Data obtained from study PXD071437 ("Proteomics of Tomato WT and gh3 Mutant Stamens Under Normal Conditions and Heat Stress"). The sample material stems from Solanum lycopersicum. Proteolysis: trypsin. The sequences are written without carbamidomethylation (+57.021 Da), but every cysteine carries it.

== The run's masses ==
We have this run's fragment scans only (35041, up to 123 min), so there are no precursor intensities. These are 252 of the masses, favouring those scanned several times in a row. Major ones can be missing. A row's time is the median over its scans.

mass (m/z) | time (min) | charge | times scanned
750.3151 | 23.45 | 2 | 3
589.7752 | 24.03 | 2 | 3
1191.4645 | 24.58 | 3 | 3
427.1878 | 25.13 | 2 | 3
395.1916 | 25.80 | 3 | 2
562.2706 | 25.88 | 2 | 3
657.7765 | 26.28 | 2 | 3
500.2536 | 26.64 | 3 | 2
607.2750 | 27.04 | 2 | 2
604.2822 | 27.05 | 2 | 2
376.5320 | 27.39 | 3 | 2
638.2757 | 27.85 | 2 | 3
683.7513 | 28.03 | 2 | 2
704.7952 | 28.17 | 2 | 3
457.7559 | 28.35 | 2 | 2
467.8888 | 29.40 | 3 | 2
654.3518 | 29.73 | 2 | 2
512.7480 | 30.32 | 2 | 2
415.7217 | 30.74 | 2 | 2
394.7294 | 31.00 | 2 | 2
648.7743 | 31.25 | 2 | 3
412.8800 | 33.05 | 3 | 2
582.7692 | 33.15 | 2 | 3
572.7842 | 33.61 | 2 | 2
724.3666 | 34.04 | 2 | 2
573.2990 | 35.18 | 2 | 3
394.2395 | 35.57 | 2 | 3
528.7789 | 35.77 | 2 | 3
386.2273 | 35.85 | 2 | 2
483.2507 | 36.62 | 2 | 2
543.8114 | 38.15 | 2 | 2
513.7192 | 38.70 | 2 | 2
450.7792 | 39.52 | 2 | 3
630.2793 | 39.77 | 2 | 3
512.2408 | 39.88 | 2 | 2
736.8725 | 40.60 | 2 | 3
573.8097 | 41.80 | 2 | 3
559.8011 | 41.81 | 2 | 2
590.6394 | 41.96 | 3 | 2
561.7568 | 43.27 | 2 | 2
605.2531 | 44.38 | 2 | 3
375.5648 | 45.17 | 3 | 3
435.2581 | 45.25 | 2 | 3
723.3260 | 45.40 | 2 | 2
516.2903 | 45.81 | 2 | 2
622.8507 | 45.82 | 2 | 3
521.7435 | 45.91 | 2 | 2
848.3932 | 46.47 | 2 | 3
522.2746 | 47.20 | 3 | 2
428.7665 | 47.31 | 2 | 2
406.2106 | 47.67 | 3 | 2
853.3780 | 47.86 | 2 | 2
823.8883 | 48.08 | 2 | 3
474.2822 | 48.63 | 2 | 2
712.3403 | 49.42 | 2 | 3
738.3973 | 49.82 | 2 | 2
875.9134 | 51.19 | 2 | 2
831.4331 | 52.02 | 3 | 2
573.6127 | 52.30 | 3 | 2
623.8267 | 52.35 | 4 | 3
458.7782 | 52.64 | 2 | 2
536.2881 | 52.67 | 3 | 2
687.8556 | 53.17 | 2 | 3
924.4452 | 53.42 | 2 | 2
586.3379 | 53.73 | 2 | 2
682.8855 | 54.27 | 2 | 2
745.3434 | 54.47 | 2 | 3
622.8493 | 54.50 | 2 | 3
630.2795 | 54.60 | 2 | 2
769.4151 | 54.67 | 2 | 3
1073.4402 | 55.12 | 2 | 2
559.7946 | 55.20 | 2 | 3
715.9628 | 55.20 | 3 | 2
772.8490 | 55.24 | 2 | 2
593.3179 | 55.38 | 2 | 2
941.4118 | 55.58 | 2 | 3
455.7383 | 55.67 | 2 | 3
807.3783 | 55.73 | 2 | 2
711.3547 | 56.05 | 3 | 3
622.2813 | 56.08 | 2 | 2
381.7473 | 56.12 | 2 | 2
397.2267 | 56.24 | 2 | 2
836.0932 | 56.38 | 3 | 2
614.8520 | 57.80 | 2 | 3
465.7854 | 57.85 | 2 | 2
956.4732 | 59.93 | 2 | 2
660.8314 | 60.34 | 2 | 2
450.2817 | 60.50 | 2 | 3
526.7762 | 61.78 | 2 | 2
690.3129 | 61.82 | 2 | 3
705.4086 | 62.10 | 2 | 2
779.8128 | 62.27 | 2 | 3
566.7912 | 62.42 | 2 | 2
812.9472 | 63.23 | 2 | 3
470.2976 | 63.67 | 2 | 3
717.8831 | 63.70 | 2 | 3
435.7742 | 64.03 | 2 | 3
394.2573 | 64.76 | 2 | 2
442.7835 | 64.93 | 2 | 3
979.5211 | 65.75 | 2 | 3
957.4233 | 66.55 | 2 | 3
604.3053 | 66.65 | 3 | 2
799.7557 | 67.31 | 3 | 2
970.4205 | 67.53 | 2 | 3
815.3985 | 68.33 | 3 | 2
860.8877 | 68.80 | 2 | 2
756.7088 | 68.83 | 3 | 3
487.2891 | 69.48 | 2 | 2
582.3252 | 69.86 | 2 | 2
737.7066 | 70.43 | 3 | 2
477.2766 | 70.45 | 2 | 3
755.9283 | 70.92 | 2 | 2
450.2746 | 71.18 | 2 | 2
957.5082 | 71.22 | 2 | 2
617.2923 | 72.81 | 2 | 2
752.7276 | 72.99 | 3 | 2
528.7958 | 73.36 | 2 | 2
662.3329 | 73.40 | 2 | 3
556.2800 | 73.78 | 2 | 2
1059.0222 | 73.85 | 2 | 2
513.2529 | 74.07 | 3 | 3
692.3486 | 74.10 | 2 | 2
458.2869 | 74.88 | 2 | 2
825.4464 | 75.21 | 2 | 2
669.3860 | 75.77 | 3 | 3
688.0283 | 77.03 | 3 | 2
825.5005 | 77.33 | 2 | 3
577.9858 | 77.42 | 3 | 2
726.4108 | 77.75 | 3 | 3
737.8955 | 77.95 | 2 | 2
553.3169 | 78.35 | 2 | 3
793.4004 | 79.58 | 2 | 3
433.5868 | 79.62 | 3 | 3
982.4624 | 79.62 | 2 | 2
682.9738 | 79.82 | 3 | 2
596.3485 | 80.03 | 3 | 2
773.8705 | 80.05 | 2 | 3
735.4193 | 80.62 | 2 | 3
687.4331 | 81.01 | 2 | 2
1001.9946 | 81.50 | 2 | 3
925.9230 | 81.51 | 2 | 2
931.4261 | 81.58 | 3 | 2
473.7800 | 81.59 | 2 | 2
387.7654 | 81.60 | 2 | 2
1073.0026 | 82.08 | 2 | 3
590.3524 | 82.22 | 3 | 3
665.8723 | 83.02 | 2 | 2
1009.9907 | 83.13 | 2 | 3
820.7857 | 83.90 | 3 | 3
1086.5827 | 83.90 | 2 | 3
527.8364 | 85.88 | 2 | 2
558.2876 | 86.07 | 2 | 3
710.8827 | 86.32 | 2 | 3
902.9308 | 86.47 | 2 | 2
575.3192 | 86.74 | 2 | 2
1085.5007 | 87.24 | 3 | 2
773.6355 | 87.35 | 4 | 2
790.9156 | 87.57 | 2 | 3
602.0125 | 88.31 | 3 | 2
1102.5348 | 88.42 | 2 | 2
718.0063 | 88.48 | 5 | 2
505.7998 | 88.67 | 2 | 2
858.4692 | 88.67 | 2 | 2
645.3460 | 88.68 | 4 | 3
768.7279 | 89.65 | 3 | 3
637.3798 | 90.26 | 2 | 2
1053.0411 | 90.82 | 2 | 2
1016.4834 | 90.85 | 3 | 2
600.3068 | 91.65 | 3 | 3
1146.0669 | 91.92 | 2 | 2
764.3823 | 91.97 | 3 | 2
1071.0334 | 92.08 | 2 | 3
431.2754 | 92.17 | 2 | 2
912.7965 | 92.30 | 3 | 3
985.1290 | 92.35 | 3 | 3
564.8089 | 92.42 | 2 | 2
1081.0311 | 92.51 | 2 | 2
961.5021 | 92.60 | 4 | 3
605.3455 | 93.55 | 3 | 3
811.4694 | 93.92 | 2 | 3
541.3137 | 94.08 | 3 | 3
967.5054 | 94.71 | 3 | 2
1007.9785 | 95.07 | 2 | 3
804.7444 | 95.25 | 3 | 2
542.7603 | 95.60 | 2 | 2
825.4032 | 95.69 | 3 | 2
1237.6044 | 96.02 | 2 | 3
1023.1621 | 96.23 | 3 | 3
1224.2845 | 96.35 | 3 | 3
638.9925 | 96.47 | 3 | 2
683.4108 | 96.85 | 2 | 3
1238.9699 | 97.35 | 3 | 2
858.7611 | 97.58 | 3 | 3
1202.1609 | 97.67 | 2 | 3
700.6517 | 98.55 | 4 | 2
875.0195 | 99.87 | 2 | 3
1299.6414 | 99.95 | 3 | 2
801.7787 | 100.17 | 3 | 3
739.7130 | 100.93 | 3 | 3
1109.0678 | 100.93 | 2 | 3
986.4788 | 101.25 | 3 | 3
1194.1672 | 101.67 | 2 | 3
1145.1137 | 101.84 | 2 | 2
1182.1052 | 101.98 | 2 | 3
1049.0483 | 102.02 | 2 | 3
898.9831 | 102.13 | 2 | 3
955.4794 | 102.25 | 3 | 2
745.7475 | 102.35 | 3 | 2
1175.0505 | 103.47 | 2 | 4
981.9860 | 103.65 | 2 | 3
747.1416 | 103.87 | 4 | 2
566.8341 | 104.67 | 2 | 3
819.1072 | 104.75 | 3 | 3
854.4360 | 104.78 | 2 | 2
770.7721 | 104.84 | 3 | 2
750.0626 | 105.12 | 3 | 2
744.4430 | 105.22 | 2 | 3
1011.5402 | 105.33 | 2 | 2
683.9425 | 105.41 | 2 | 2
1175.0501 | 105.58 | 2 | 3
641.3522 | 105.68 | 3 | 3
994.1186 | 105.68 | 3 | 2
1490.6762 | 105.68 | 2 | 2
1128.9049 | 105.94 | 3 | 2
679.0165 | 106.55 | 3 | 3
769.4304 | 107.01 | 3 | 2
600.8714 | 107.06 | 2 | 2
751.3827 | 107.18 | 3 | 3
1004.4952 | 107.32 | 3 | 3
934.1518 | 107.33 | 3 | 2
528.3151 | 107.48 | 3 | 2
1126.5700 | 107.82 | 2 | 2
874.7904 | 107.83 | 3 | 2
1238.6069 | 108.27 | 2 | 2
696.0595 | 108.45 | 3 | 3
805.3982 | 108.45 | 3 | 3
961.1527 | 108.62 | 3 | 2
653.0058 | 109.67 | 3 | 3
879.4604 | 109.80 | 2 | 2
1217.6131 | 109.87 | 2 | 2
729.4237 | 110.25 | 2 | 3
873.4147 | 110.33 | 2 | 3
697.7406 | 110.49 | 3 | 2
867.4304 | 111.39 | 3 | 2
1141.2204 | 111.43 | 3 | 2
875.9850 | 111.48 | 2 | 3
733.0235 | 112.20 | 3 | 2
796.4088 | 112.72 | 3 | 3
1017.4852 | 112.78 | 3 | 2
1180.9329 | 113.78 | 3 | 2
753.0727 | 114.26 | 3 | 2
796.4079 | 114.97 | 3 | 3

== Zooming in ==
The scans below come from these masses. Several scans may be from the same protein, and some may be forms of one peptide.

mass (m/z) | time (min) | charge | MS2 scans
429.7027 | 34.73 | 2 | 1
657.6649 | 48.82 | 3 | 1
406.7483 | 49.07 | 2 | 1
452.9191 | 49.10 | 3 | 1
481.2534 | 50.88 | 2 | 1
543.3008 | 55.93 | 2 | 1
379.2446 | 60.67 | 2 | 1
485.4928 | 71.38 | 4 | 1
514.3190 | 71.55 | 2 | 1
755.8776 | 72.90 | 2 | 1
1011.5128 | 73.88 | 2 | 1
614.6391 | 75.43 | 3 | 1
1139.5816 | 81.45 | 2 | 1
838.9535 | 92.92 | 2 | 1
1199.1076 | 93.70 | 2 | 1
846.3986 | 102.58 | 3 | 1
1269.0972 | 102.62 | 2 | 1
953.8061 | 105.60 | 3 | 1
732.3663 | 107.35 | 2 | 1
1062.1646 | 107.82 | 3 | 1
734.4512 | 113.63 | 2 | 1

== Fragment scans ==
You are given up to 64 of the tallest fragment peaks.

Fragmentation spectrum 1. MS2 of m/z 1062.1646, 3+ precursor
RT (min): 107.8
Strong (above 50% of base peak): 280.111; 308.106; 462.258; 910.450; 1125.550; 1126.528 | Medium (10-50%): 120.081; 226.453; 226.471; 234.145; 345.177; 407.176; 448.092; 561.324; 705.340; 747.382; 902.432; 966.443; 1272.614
Peak labels: nothing assigned
Best match: not identified

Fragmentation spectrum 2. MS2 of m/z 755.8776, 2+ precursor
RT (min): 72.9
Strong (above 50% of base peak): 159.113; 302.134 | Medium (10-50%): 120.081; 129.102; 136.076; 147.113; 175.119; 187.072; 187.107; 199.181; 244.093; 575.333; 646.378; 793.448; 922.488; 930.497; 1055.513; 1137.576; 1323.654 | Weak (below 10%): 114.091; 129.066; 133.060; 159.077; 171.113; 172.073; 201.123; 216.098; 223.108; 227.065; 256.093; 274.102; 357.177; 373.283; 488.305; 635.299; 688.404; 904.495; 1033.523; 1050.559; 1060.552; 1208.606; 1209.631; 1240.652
Peak labels: nothing assigned
Best match: none found

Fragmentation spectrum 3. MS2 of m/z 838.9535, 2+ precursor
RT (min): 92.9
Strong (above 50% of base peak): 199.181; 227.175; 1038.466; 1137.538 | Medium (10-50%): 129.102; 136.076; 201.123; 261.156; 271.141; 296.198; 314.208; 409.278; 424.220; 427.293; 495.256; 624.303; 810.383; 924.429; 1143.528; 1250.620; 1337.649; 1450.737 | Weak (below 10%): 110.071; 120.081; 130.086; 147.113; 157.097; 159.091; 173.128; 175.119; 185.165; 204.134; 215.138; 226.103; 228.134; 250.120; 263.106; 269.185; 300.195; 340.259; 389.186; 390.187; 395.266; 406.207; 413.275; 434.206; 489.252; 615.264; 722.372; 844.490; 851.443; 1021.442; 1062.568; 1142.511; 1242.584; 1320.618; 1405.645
Peak labels:
ion	m/z
y1 +K	147.113
y2 +G	204.134
y3 +G	261.156
y4 +Y	424.220
y5 +A	495.256
y6 +E	624.303
y7 +W	810.383
y8 +N	924.429
y9 +N	1038.466
y10 +V	1137.538
y11 +L	1250.620
y12 +S	1337.649
y13 +L	1450.737
b2 +LI	227.175
b3 +L	340.259
b4 +S	427.293
y1-H2O	129.102
y1-NH3	130.086
y4-H2O	406.207
y9-NH3	1021.442
y12-NH3	1320.618
b4-H2O	409.278
a2	199.181
internal LS-CO	173.128
internal LS	201.123
internal ILS-H2O	296.198
internal SLV	300.195
internal ILS	314.208
internal LSLV	413.275
imm Y	136.076
imm W	159.091
Best match: LILSLVNNWEAYGGK (0.99)

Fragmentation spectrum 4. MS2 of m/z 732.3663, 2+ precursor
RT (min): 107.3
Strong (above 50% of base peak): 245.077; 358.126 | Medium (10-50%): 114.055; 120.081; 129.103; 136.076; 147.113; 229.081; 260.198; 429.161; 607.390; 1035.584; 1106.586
Peak labels:
ion	m/z
y1 +K	147.113
y2 +L	260.198
y5 +LAY	607.390
y9	1035.584
b1 +(ac)-A	114.055
b2 +D	229.081
b3 +E	358.126
b4 +A	429.161
y1-H2O	129.103
internal DE	245.077
imm Y	136.076
Best match: (ac)-ADEAEDAILAYLK (0.99)

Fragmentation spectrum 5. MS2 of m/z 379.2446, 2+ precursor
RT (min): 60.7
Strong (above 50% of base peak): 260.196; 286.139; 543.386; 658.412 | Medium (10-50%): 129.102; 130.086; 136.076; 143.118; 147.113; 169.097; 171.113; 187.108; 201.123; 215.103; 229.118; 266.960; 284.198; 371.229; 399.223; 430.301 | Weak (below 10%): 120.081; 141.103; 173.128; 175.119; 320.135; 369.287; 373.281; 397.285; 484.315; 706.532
Peak labels:
ion	m/z
y1 +K	147.113
y2 +I	260.196
y3 +L	373.281
y4 +G	430.301
y5 +L	543.386
y6 +D	658.412
b2 +VD	215.103
y1-H2O	129.102
y1-NH3	130.086
a2	187.108
internal LG-CO	143.118
internal LG	171.113
internal DL-CO	201.123
internal DL	229.118
internal LGL	284.198
internal DLG	286.139
internal DLGL	399.223
Best match: VDLGLIK (0.99)

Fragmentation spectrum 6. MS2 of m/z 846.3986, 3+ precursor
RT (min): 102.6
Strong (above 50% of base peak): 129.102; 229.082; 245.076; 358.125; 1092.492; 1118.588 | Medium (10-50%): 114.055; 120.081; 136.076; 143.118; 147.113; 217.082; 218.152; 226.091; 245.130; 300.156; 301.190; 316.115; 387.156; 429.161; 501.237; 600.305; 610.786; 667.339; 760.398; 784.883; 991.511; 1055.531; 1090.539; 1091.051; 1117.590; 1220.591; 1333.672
Relative to scan 4, the neutral mass is about 1073.46 Da heavier. The peaks in common include scan 4's b1, b2, b3, b4 and y1. Moved by the same mass: scan 4's y2 to 1333.672 (y12 here).
Peak labels:
ion	m/z
y1 +K	147.113
y2 +A	218.152
y10	1092.492
y11 +K	1220.591
y11++	610.786
y12 +L	1333.672
y12++	667.339
y20++	1090.539
b1 +(ac)-A	114.055
b2 +D	229.082
b3 +E	358.125
b4 +A	429.161
y1-H2O	129.102
internal DE-CO	217.082
internal DE	245.076
internal DAI	300.156
internal DEA	316.115
imm Y	136.076
Best match: (ac)-ADEAEDAILAYLKDNDEISNSAK (0.90)

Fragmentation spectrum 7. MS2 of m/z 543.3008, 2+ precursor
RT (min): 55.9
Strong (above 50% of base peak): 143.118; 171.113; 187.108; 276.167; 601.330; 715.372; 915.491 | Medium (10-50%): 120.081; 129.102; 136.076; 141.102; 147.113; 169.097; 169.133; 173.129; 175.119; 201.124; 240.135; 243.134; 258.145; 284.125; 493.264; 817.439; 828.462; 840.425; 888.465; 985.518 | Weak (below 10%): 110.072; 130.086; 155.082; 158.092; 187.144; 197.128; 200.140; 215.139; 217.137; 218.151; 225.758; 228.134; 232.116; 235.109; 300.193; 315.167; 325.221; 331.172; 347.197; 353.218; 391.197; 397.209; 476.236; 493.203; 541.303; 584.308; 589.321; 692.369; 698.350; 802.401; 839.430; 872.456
Peak labels:
ion	m/z
y1 +R	175.119
y2 +T	276.167
y3 +D	391.197
y5 +PL	601.330
y6 +N	715.372
y7 +I	828.462
y8 +S	915.491
b2 +AV	171.113
b3 +S	258.145
y1-NH3	158.092
y5-NH3	584.308
y6-NH3	698.350
b3-H2O	240.135
b4-H2O	353.218
a2	143.118
internal VS-H2O	169.097
internal SI-CO	173.129
internal VS	187.108
internal IN-CO	200.140
internal SI	201.124
internal IN	228.134
internal VSI	300.193
internal SIN	315.167
Best match: AVSINPLDTR (0.99)

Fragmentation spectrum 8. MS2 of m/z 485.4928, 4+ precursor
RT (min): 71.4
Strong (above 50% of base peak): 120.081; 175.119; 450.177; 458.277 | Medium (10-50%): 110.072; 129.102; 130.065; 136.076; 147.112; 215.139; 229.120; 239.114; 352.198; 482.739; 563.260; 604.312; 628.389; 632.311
Peak labels:
ion	m/z
y1 +R	175.119
y3 +CD	450.177
y4 +I	563.260
b2 +TH	239.114
b3 +L	352.198
b8++	482.739
b11++ +IEG	632.311
imm H	110.072
imm F	120.081
Best match: THLAEFHQIEGLICDR (0.90)

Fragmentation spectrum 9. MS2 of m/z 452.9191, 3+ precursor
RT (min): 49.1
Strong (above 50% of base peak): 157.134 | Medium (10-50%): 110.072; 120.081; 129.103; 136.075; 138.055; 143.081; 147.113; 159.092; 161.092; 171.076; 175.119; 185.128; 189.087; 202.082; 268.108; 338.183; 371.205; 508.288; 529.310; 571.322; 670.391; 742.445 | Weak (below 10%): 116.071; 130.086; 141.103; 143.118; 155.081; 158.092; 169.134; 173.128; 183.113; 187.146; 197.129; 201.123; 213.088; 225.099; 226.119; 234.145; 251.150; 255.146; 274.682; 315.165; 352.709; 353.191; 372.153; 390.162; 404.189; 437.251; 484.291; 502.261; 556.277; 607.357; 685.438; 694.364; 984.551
Peak labels:
ion	m/z
y1 +K	147.113
y2 +S	234.145
y3 +H	371.205
y4 +L	484.291
y5 +S	571.322
y6 +V	670.391
y9 +SNI	984.551
b2 +AL	185.128
y1-H2O	129.103
y1-NH3	130.086
y3-H2O	353.191
b6-H2O	556.277
a2	157.134
internal ST-CO	161.092
internal ST-H2O	171.076
internal LS-CO	173.128
internal LS-H2O	183.113
internal ST	189.087
internal LS	201.123
internal SN	202.082
internal HS	225.099
internal LH	251.150
internal SNI	315.165
internal SLH	338.183
internal STSN	390.162
internal VSLH	437.251
imm H	110.072
Best match: ALSTSNIVSLHSK (0.99)

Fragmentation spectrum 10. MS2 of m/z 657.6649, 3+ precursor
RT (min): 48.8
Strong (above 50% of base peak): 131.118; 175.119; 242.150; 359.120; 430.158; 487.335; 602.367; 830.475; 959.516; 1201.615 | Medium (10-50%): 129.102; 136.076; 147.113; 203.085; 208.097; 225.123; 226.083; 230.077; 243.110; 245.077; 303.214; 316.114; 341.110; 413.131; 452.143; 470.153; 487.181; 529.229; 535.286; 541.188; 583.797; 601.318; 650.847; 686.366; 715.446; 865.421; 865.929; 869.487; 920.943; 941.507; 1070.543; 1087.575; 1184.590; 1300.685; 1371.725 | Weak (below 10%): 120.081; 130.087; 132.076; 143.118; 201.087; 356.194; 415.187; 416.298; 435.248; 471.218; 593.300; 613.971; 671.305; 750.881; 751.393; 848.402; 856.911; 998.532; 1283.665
Peak labels:
ion	m/z
y1 +R	175.119
y2 +K	303.214
y3 +L	416.298
y4 +A	487.335
y5 +D	602.367
y6 +I	715.446
y7 +D	830.475
y8 +E	959.516
y9 +Q	1087.575
y10 +N	1201.615
y10++	601.318
y11 +V	1300.685
y11++	650.847
y12 +A	1371.725
y12++	686.366
y13++ +E	750.881
y15++ +ND	865.421
b2 +IQ	242.150
b3 +N	356.194
b4 +D	471.218
b6 +EA	671.305
y8-H2O	941.507
y9-NH3	1070.543
y9-H2O++	535.286
y10-NH3	1184.590
y11-NH3	1283.665
y15-NH3++	856.911
y16-NH3++	920.943
b2-NH3	225.123
internal EA	201.087
internal ND	230.077
internal QN	243.110
internal DE	245.077
internal DEA	316.114
internal NDE-H2O	341.110
internal NDE	359.120
internal NDEA	430.158
internal QNDE	487.181
y15++ isotope	865.929
Best match: IQNDEAVNQEDIDALKR (0.99)

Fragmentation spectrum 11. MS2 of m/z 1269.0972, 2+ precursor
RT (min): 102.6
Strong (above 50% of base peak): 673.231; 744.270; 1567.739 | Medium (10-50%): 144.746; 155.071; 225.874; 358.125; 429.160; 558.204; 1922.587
Peak labels:
ion	m/z
y14	1567.739
b3 +(ac)-ADE	358.125
b4 +A	429.160
b5 +E	558.204
b6 +D	673.231
b7 +A	744.270
Best match: (ac)-ADEAEDAILAYLKDNDEISNSAK (0.90)

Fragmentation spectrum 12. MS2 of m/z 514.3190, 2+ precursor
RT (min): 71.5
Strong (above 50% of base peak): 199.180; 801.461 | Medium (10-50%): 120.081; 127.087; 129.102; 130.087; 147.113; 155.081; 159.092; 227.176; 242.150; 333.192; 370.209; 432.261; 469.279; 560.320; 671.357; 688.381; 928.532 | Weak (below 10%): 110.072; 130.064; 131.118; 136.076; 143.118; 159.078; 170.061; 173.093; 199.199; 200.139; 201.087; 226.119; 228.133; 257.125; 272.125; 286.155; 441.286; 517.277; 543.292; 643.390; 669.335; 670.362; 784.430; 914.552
Peak labels:
ion	m/z
y1 +K	147.113
y2 +W	333.192
y3 +V	432.261
y4 +Q	560.320
y5 +Q	688.381
y6 +I	801.461
y7 +I	914.552
b2 +LI	227.176
y1-H2O	129.102
y1-NH3	130.087
y4-NH3	543.292
y5-NH3	671.357
y6-NH3	784.430
a2	199.180
internal QV-CO	200.139
internal QV	228.133
internal IQ	242.150
internal QQ	257.125
internal VW	286.155
internal IQQ	370.209
internal IQQV	469.279
imm W	159.092
Best match: LIIQQVWK (0.99)

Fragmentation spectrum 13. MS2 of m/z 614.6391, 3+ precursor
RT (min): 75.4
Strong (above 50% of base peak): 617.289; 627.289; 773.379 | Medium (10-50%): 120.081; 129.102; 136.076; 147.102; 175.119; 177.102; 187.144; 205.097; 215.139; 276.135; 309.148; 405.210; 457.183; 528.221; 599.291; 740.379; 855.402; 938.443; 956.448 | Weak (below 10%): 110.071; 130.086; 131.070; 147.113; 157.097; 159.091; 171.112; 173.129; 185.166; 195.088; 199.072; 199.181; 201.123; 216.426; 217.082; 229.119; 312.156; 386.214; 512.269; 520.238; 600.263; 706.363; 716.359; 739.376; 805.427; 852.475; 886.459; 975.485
Peak labels:
ion	m/z
y1 +R	175.119
y3 +TE	405.210
y4 +D	520.238
y5 +P	617.289
y5++	309.148
y6 +V	716.359
y7 +G	773.379
y8 +I	886.459
b2 +GH	195.088
b4 +FD	457.183
b5 +A	528.221
b6 +V	627.289
b7 +L	740.379
b8 +D	855.402
b9 +T	956.448
y5-NH3	600.263
b9-H2O	938.443
a6	599.291
internal GV-CO	129.102
internal GV	157.097
internal AV	171.112
internal TI-CO	187.144
internal DT-H2O	199.072
internal LD-CO	201.123
internal TI	215.139
internal DT	217.082
internal LD	229.119
internal VPD	312.156
imm H	110.071
imm F	120.081
Best match: GHFDAVLDTIGVPDTER (0.99)

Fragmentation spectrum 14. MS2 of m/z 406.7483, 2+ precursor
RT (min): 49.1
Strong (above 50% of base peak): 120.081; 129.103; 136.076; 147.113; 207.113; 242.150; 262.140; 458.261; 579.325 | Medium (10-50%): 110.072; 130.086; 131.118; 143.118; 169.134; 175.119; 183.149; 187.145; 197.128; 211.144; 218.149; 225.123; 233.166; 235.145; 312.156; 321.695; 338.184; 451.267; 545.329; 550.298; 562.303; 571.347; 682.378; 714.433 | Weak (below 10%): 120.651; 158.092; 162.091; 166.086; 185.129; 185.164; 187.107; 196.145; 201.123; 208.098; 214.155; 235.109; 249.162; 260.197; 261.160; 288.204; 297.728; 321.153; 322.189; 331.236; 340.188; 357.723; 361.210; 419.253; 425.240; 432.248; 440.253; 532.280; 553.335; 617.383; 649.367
Peak labels:
ion	m/z
y1 +K	147.113
y2 +D	262.140
y3 +V	361.210
y4 +P	458.261
y5 +L	571.347
b2 +LQ	242.150
y1-H2O	129.103
y1-NH3	130.086
y4-H2O	440.253
y5-H2O	553.335
y6-NH3	682.378
b2-NH3	225.123
a2	214.155
internal PVD	312.156
internal LPVD	425.240
Best match: LQLPVDK (0.95)

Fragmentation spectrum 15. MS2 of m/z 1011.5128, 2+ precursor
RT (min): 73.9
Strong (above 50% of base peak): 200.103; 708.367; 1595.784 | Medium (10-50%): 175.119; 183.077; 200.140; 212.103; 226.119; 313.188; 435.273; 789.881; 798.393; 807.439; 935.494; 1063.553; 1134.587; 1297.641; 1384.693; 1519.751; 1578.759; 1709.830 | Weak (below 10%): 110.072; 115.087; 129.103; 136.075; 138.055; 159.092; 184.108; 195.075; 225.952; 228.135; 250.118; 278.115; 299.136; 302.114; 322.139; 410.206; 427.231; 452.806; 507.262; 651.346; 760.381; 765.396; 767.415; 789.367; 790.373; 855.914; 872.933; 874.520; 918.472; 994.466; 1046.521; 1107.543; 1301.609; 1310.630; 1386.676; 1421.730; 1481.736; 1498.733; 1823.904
Peak labels:
ion	m/z
y1 +R	175.119
y3 +FI	435.273
y5 +TD	651.346
y6 +G	708.367
y7 +V	807.439
y8 +Q	935.494
y9 +Q	1063.553
y10 +A	1134.587
y11 +Y	1297.641
y12 +S	1384.693
y13 +N	1498.733
y14 +P	1595.784
y14++	798.393
y15 +N	1709.830
b2 +AQ	200.103
b3 +I	313.188
b4 +N	427.231
y8-NH3	918.472
y9-NH3	1046.521
y14-NH3	1578.759
y14-NH3++	789.881
b2-NH3	183.077
b4-NH3	410.206
b5-NH3	507.262
internal NP-CO	184.108
internal IN-CO	200.140
internal NP	212.103
internal IN	228.135
internal PNS	299.136
internal SYA	322.139
imm Y	136.075
Best match: AQINPNSYAQQVGTDFIR (0.90)

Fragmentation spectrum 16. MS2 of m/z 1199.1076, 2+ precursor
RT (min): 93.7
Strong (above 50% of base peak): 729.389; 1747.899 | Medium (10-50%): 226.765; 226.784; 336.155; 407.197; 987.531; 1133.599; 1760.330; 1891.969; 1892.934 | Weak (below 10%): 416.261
Peak labels:
ion	m/z
y4	416.261
y7 +PSE	729.389
y11	1133.599
y16	1747.899
y18 +GS	1891.969
b3 +TYA	336.155
b4 +A	407.197
Best match: TYAAVGSPEFQLFSAVPSEGIAR (0.90)

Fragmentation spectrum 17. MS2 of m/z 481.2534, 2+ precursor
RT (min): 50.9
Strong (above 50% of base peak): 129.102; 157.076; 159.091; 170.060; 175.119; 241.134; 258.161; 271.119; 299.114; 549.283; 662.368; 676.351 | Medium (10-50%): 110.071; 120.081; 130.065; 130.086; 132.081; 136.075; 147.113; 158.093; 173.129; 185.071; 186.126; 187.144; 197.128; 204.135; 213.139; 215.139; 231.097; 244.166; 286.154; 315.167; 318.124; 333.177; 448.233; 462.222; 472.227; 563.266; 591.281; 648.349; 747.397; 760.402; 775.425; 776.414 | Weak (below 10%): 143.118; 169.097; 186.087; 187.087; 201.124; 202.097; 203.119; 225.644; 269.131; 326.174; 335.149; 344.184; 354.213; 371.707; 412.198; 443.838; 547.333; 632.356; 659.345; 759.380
Peak labels:
ion	m/z
y1 +K	147.113
y2 +G	204.135
y3 +E	333.177
y4 +E	462.222
y5 +T	563.266
y6 +L	676.351
y7 +V	775.425
b2 +WV	286.154
y1-H2O	129.102
y1-NH3	130.086
y3-H2O	315.167
a2	258.161
internal LTE	344.184
imm W	159.091
Best match: WVLTEEGK (0.99)

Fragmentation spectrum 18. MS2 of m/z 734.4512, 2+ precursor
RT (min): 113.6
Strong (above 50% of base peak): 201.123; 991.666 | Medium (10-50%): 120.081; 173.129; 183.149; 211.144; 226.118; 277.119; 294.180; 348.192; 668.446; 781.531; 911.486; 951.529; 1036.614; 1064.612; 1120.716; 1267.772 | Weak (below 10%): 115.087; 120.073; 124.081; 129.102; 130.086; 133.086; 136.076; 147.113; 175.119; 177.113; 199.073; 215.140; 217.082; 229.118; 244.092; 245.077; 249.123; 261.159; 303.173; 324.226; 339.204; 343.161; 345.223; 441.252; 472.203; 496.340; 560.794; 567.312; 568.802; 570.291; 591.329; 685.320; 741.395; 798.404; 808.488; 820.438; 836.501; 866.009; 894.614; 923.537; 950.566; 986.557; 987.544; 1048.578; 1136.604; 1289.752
Peak labels:
ion	m/z
y1 +R	175.119
y3 +LG	345.223
y6 +PLI	668.446
y7 +L	781.531
y8 +L	894.614
y9 +P	991.666
y9++	496.340
y10 +E	1120.716
y11 +F	1267.772
b2 +SI	201.123
b3 +F	348.192
a2	173.129
internal PL-CO	183.149
internal PL	211.144
internal FE-CO	249.123
internal IF	261.159
internal FE	277.119
internal PLL	324.226
imm F	120.081
Best match: SIFEPLLPLILGR (0.99)

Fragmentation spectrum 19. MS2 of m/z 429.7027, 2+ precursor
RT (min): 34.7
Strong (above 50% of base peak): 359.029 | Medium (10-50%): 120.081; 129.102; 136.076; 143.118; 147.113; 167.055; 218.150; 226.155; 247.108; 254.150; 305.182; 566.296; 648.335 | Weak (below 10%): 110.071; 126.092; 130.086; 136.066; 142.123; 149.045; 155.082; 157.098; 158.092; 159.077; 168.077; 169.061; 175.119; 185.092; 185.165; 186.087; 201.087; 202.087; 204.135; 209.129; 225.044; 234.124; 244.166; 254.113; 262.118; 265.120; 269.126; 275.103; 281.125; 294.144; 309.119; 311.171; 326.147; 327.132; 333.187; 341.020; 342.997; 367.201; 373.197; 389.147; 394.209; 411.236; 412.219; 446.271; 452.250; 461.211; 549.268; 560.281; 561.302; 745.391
Peak labels:
ion	m/z
y1 +K	147.113
y2 +A	218.150
y3 +S	305.182
y4 +F	452.250
y5 +N	566.296
y1-H2O	129.102
y1-NH3	130.086
y5-NH3	549.268
b2-H2O	275.103
b3-H2O	389.147
a2	265.120
imm F	120.081
imm Y	136.076
Best match: EYNFSAK (0.95)

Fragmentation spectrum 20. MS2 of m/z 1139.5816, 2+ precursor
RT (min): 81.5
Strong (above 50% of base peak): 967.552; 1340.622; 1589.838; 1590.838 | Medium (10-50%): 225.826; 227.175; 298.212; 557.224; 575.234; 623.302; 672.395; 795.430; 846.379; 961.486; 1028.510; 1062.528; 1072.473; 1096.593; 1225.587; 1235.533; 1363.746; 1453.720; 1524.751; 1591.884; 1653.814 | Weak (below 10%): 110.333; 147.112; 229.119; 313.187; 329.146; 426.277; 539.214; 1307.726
Peak labels:
ion	m/z
y1 +K	147.112
y9	961.486
y10 +T	1062.528
y11 +Y	1225.587
y12 +D	1340.622
y13 +I	1453.720
y14 +A	1524.751
b2 +IL	227.175
b3 +A	298.212
b5 +AG	426.277
internal QAI	313.187
internal AEQ	329.146
Best match: ILAAGAEQAIDYTSEDAEVALK (0.90)

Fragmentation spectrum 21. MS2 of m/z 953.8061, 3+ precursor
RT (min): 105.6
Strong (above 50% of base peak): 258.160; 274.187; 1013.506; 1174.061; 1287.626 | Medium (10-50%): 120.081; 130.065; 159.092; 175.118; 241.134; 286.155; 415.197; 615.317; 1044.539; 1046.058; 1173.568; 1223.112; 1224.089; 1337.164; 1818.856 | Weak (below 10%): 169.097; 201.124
Peak labels:
ion	m/z
y1 +R	175.118
y2 +V	274.187
y5 +PED	615.317
y9	1013.506
y18++	1044.539
y21++ +GNS	1173.568
y22++ +V	1223.112
y23++ +E	1287.626
y24++ +V	1337.164
b2 +WV	286.155
b3 +E	415.197
a2	258.160
imm F	120.081
imm W	159.092
y21++ isotope	1174.061
Best match: WVEVGNSGMFRPEMLLPMGLPEDVR (0.90)

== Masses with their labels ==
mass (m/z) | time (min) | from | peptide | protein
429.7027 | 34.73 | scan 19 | EYNFSAK | phenylalanine--tRNA ligase (A0A3Q7FAJ4)
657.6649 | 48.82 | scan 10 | IQNDEAVNQEDIDALKR | phenylalanine--tRNA ligase (A0A3Q7FAJ4)
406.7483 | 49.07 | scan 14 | LQLPVDK | Enoyl reductase (ER) domain-containing protein (A0A3Q7J5H4)
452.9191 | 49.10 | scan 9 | ALSTSNIVSLHSK | mannan endo-1,4-beta-mannosidase (A0A3Q7IIH1)
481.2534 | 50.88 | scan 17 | WVLTEEGK | phenylalanine--tRNA ligase (A0A3Q7FAJ4)
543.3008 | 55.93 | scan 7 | AVSINPLDTR | Enoyl reductase (ER) domain-containing protein (A0A3Q7J5H4)
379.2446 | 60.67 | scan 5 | VDLGLIK | phenylalanine--tRNA ligase (A0A3Q7FAJ4)
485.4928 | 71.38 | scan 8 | THLAEFHQIEGLICDR | phenylalanine--tRNA ligase (A0A3Q7FAJ4)
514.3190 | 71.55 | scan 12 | LIIQQVWK | phenylalanine--tRNA ligase (A0A3Q7FAJ4)
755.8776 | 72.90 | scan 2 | unknown | -
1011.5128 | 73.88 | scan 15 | AQINPNSYAQQVGTDFIR | mannan endo-1,4-beta-mannosidase (A0A3Q7IIH1)
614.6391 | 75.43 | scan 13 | GHFDAVLDTIGVPDTER | Enoyl reductase (ER) domain-containing protein (A0A3Q7J5H4)
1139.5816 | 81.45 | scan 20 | ILAAGAEQAIDYTSEDAEVALK | Enoyl reductase (ER) domain-containing protein (A0A3Q7J5H4)
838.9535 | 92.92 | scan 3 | LILSLVNNWEAYGGK | mannan endo-1,4-beta-mannosidase (A0A3Q7IIH1)
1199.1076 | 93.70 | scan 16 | TYAAVGSPEFQLFSAVPSEGIAR | a variant or close relative of phenylalanine--tRNA ligase (A0A3Q7FAJ4)
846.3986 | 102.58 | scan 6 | (ac)-ADEAEDAILAYLKDNDEISNSAK | phenylalanine--tRNA ligase (A0A3Q7FAJ4)
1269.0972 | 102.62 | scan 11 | (ac)-ADEAEDAILAYLKDNDEISNSAK | phenylalanine--tRNA ligase (A0A3Q7FAJ4)
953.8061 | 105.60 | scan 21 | WVEVGNSGMFRPEMLLPMGLPEDVR | phenylalanine--tRNA ligase (A0A3Q7FAJ4)
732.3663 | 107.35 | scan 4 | (ac)-ADEAEDAILAYLK | phenylalanine--tRNA ligase (A0A3Q7FAJ4)
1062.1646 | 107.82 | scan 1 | unknown | -
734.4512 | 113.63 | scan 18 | SIFEPLLPLILGR | Enoyl reductase (ER) domain-containing protein (A0A3Q7J5H4)

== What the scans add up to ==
- Scans 3, 9 and 15: 3 peptides of mannan endo-1,4-beta-mannosidase (LOC101261972, A0A3Q7IIH1). These scans cover residues 145-159, 270-287 and 405-417 of its 449 residues.
- Scans 4, 5, 6, 8, 10, 11, 12, 16, 17, 19 and 21: 10 peptides of phenylalanine--tRNA ligase (LOC101268820, A0A3Q7FAJ4) or of its close relatives.
- Scans 7, 13, 14, 18 and 20: 5 peptides of Enoyl reductase (ER) domain-containing protein (LOC101255066, A0A3Q7J5H4). These scans cover residues 97-106, 114-126, 246-284 and 362-368 of its 396 residues.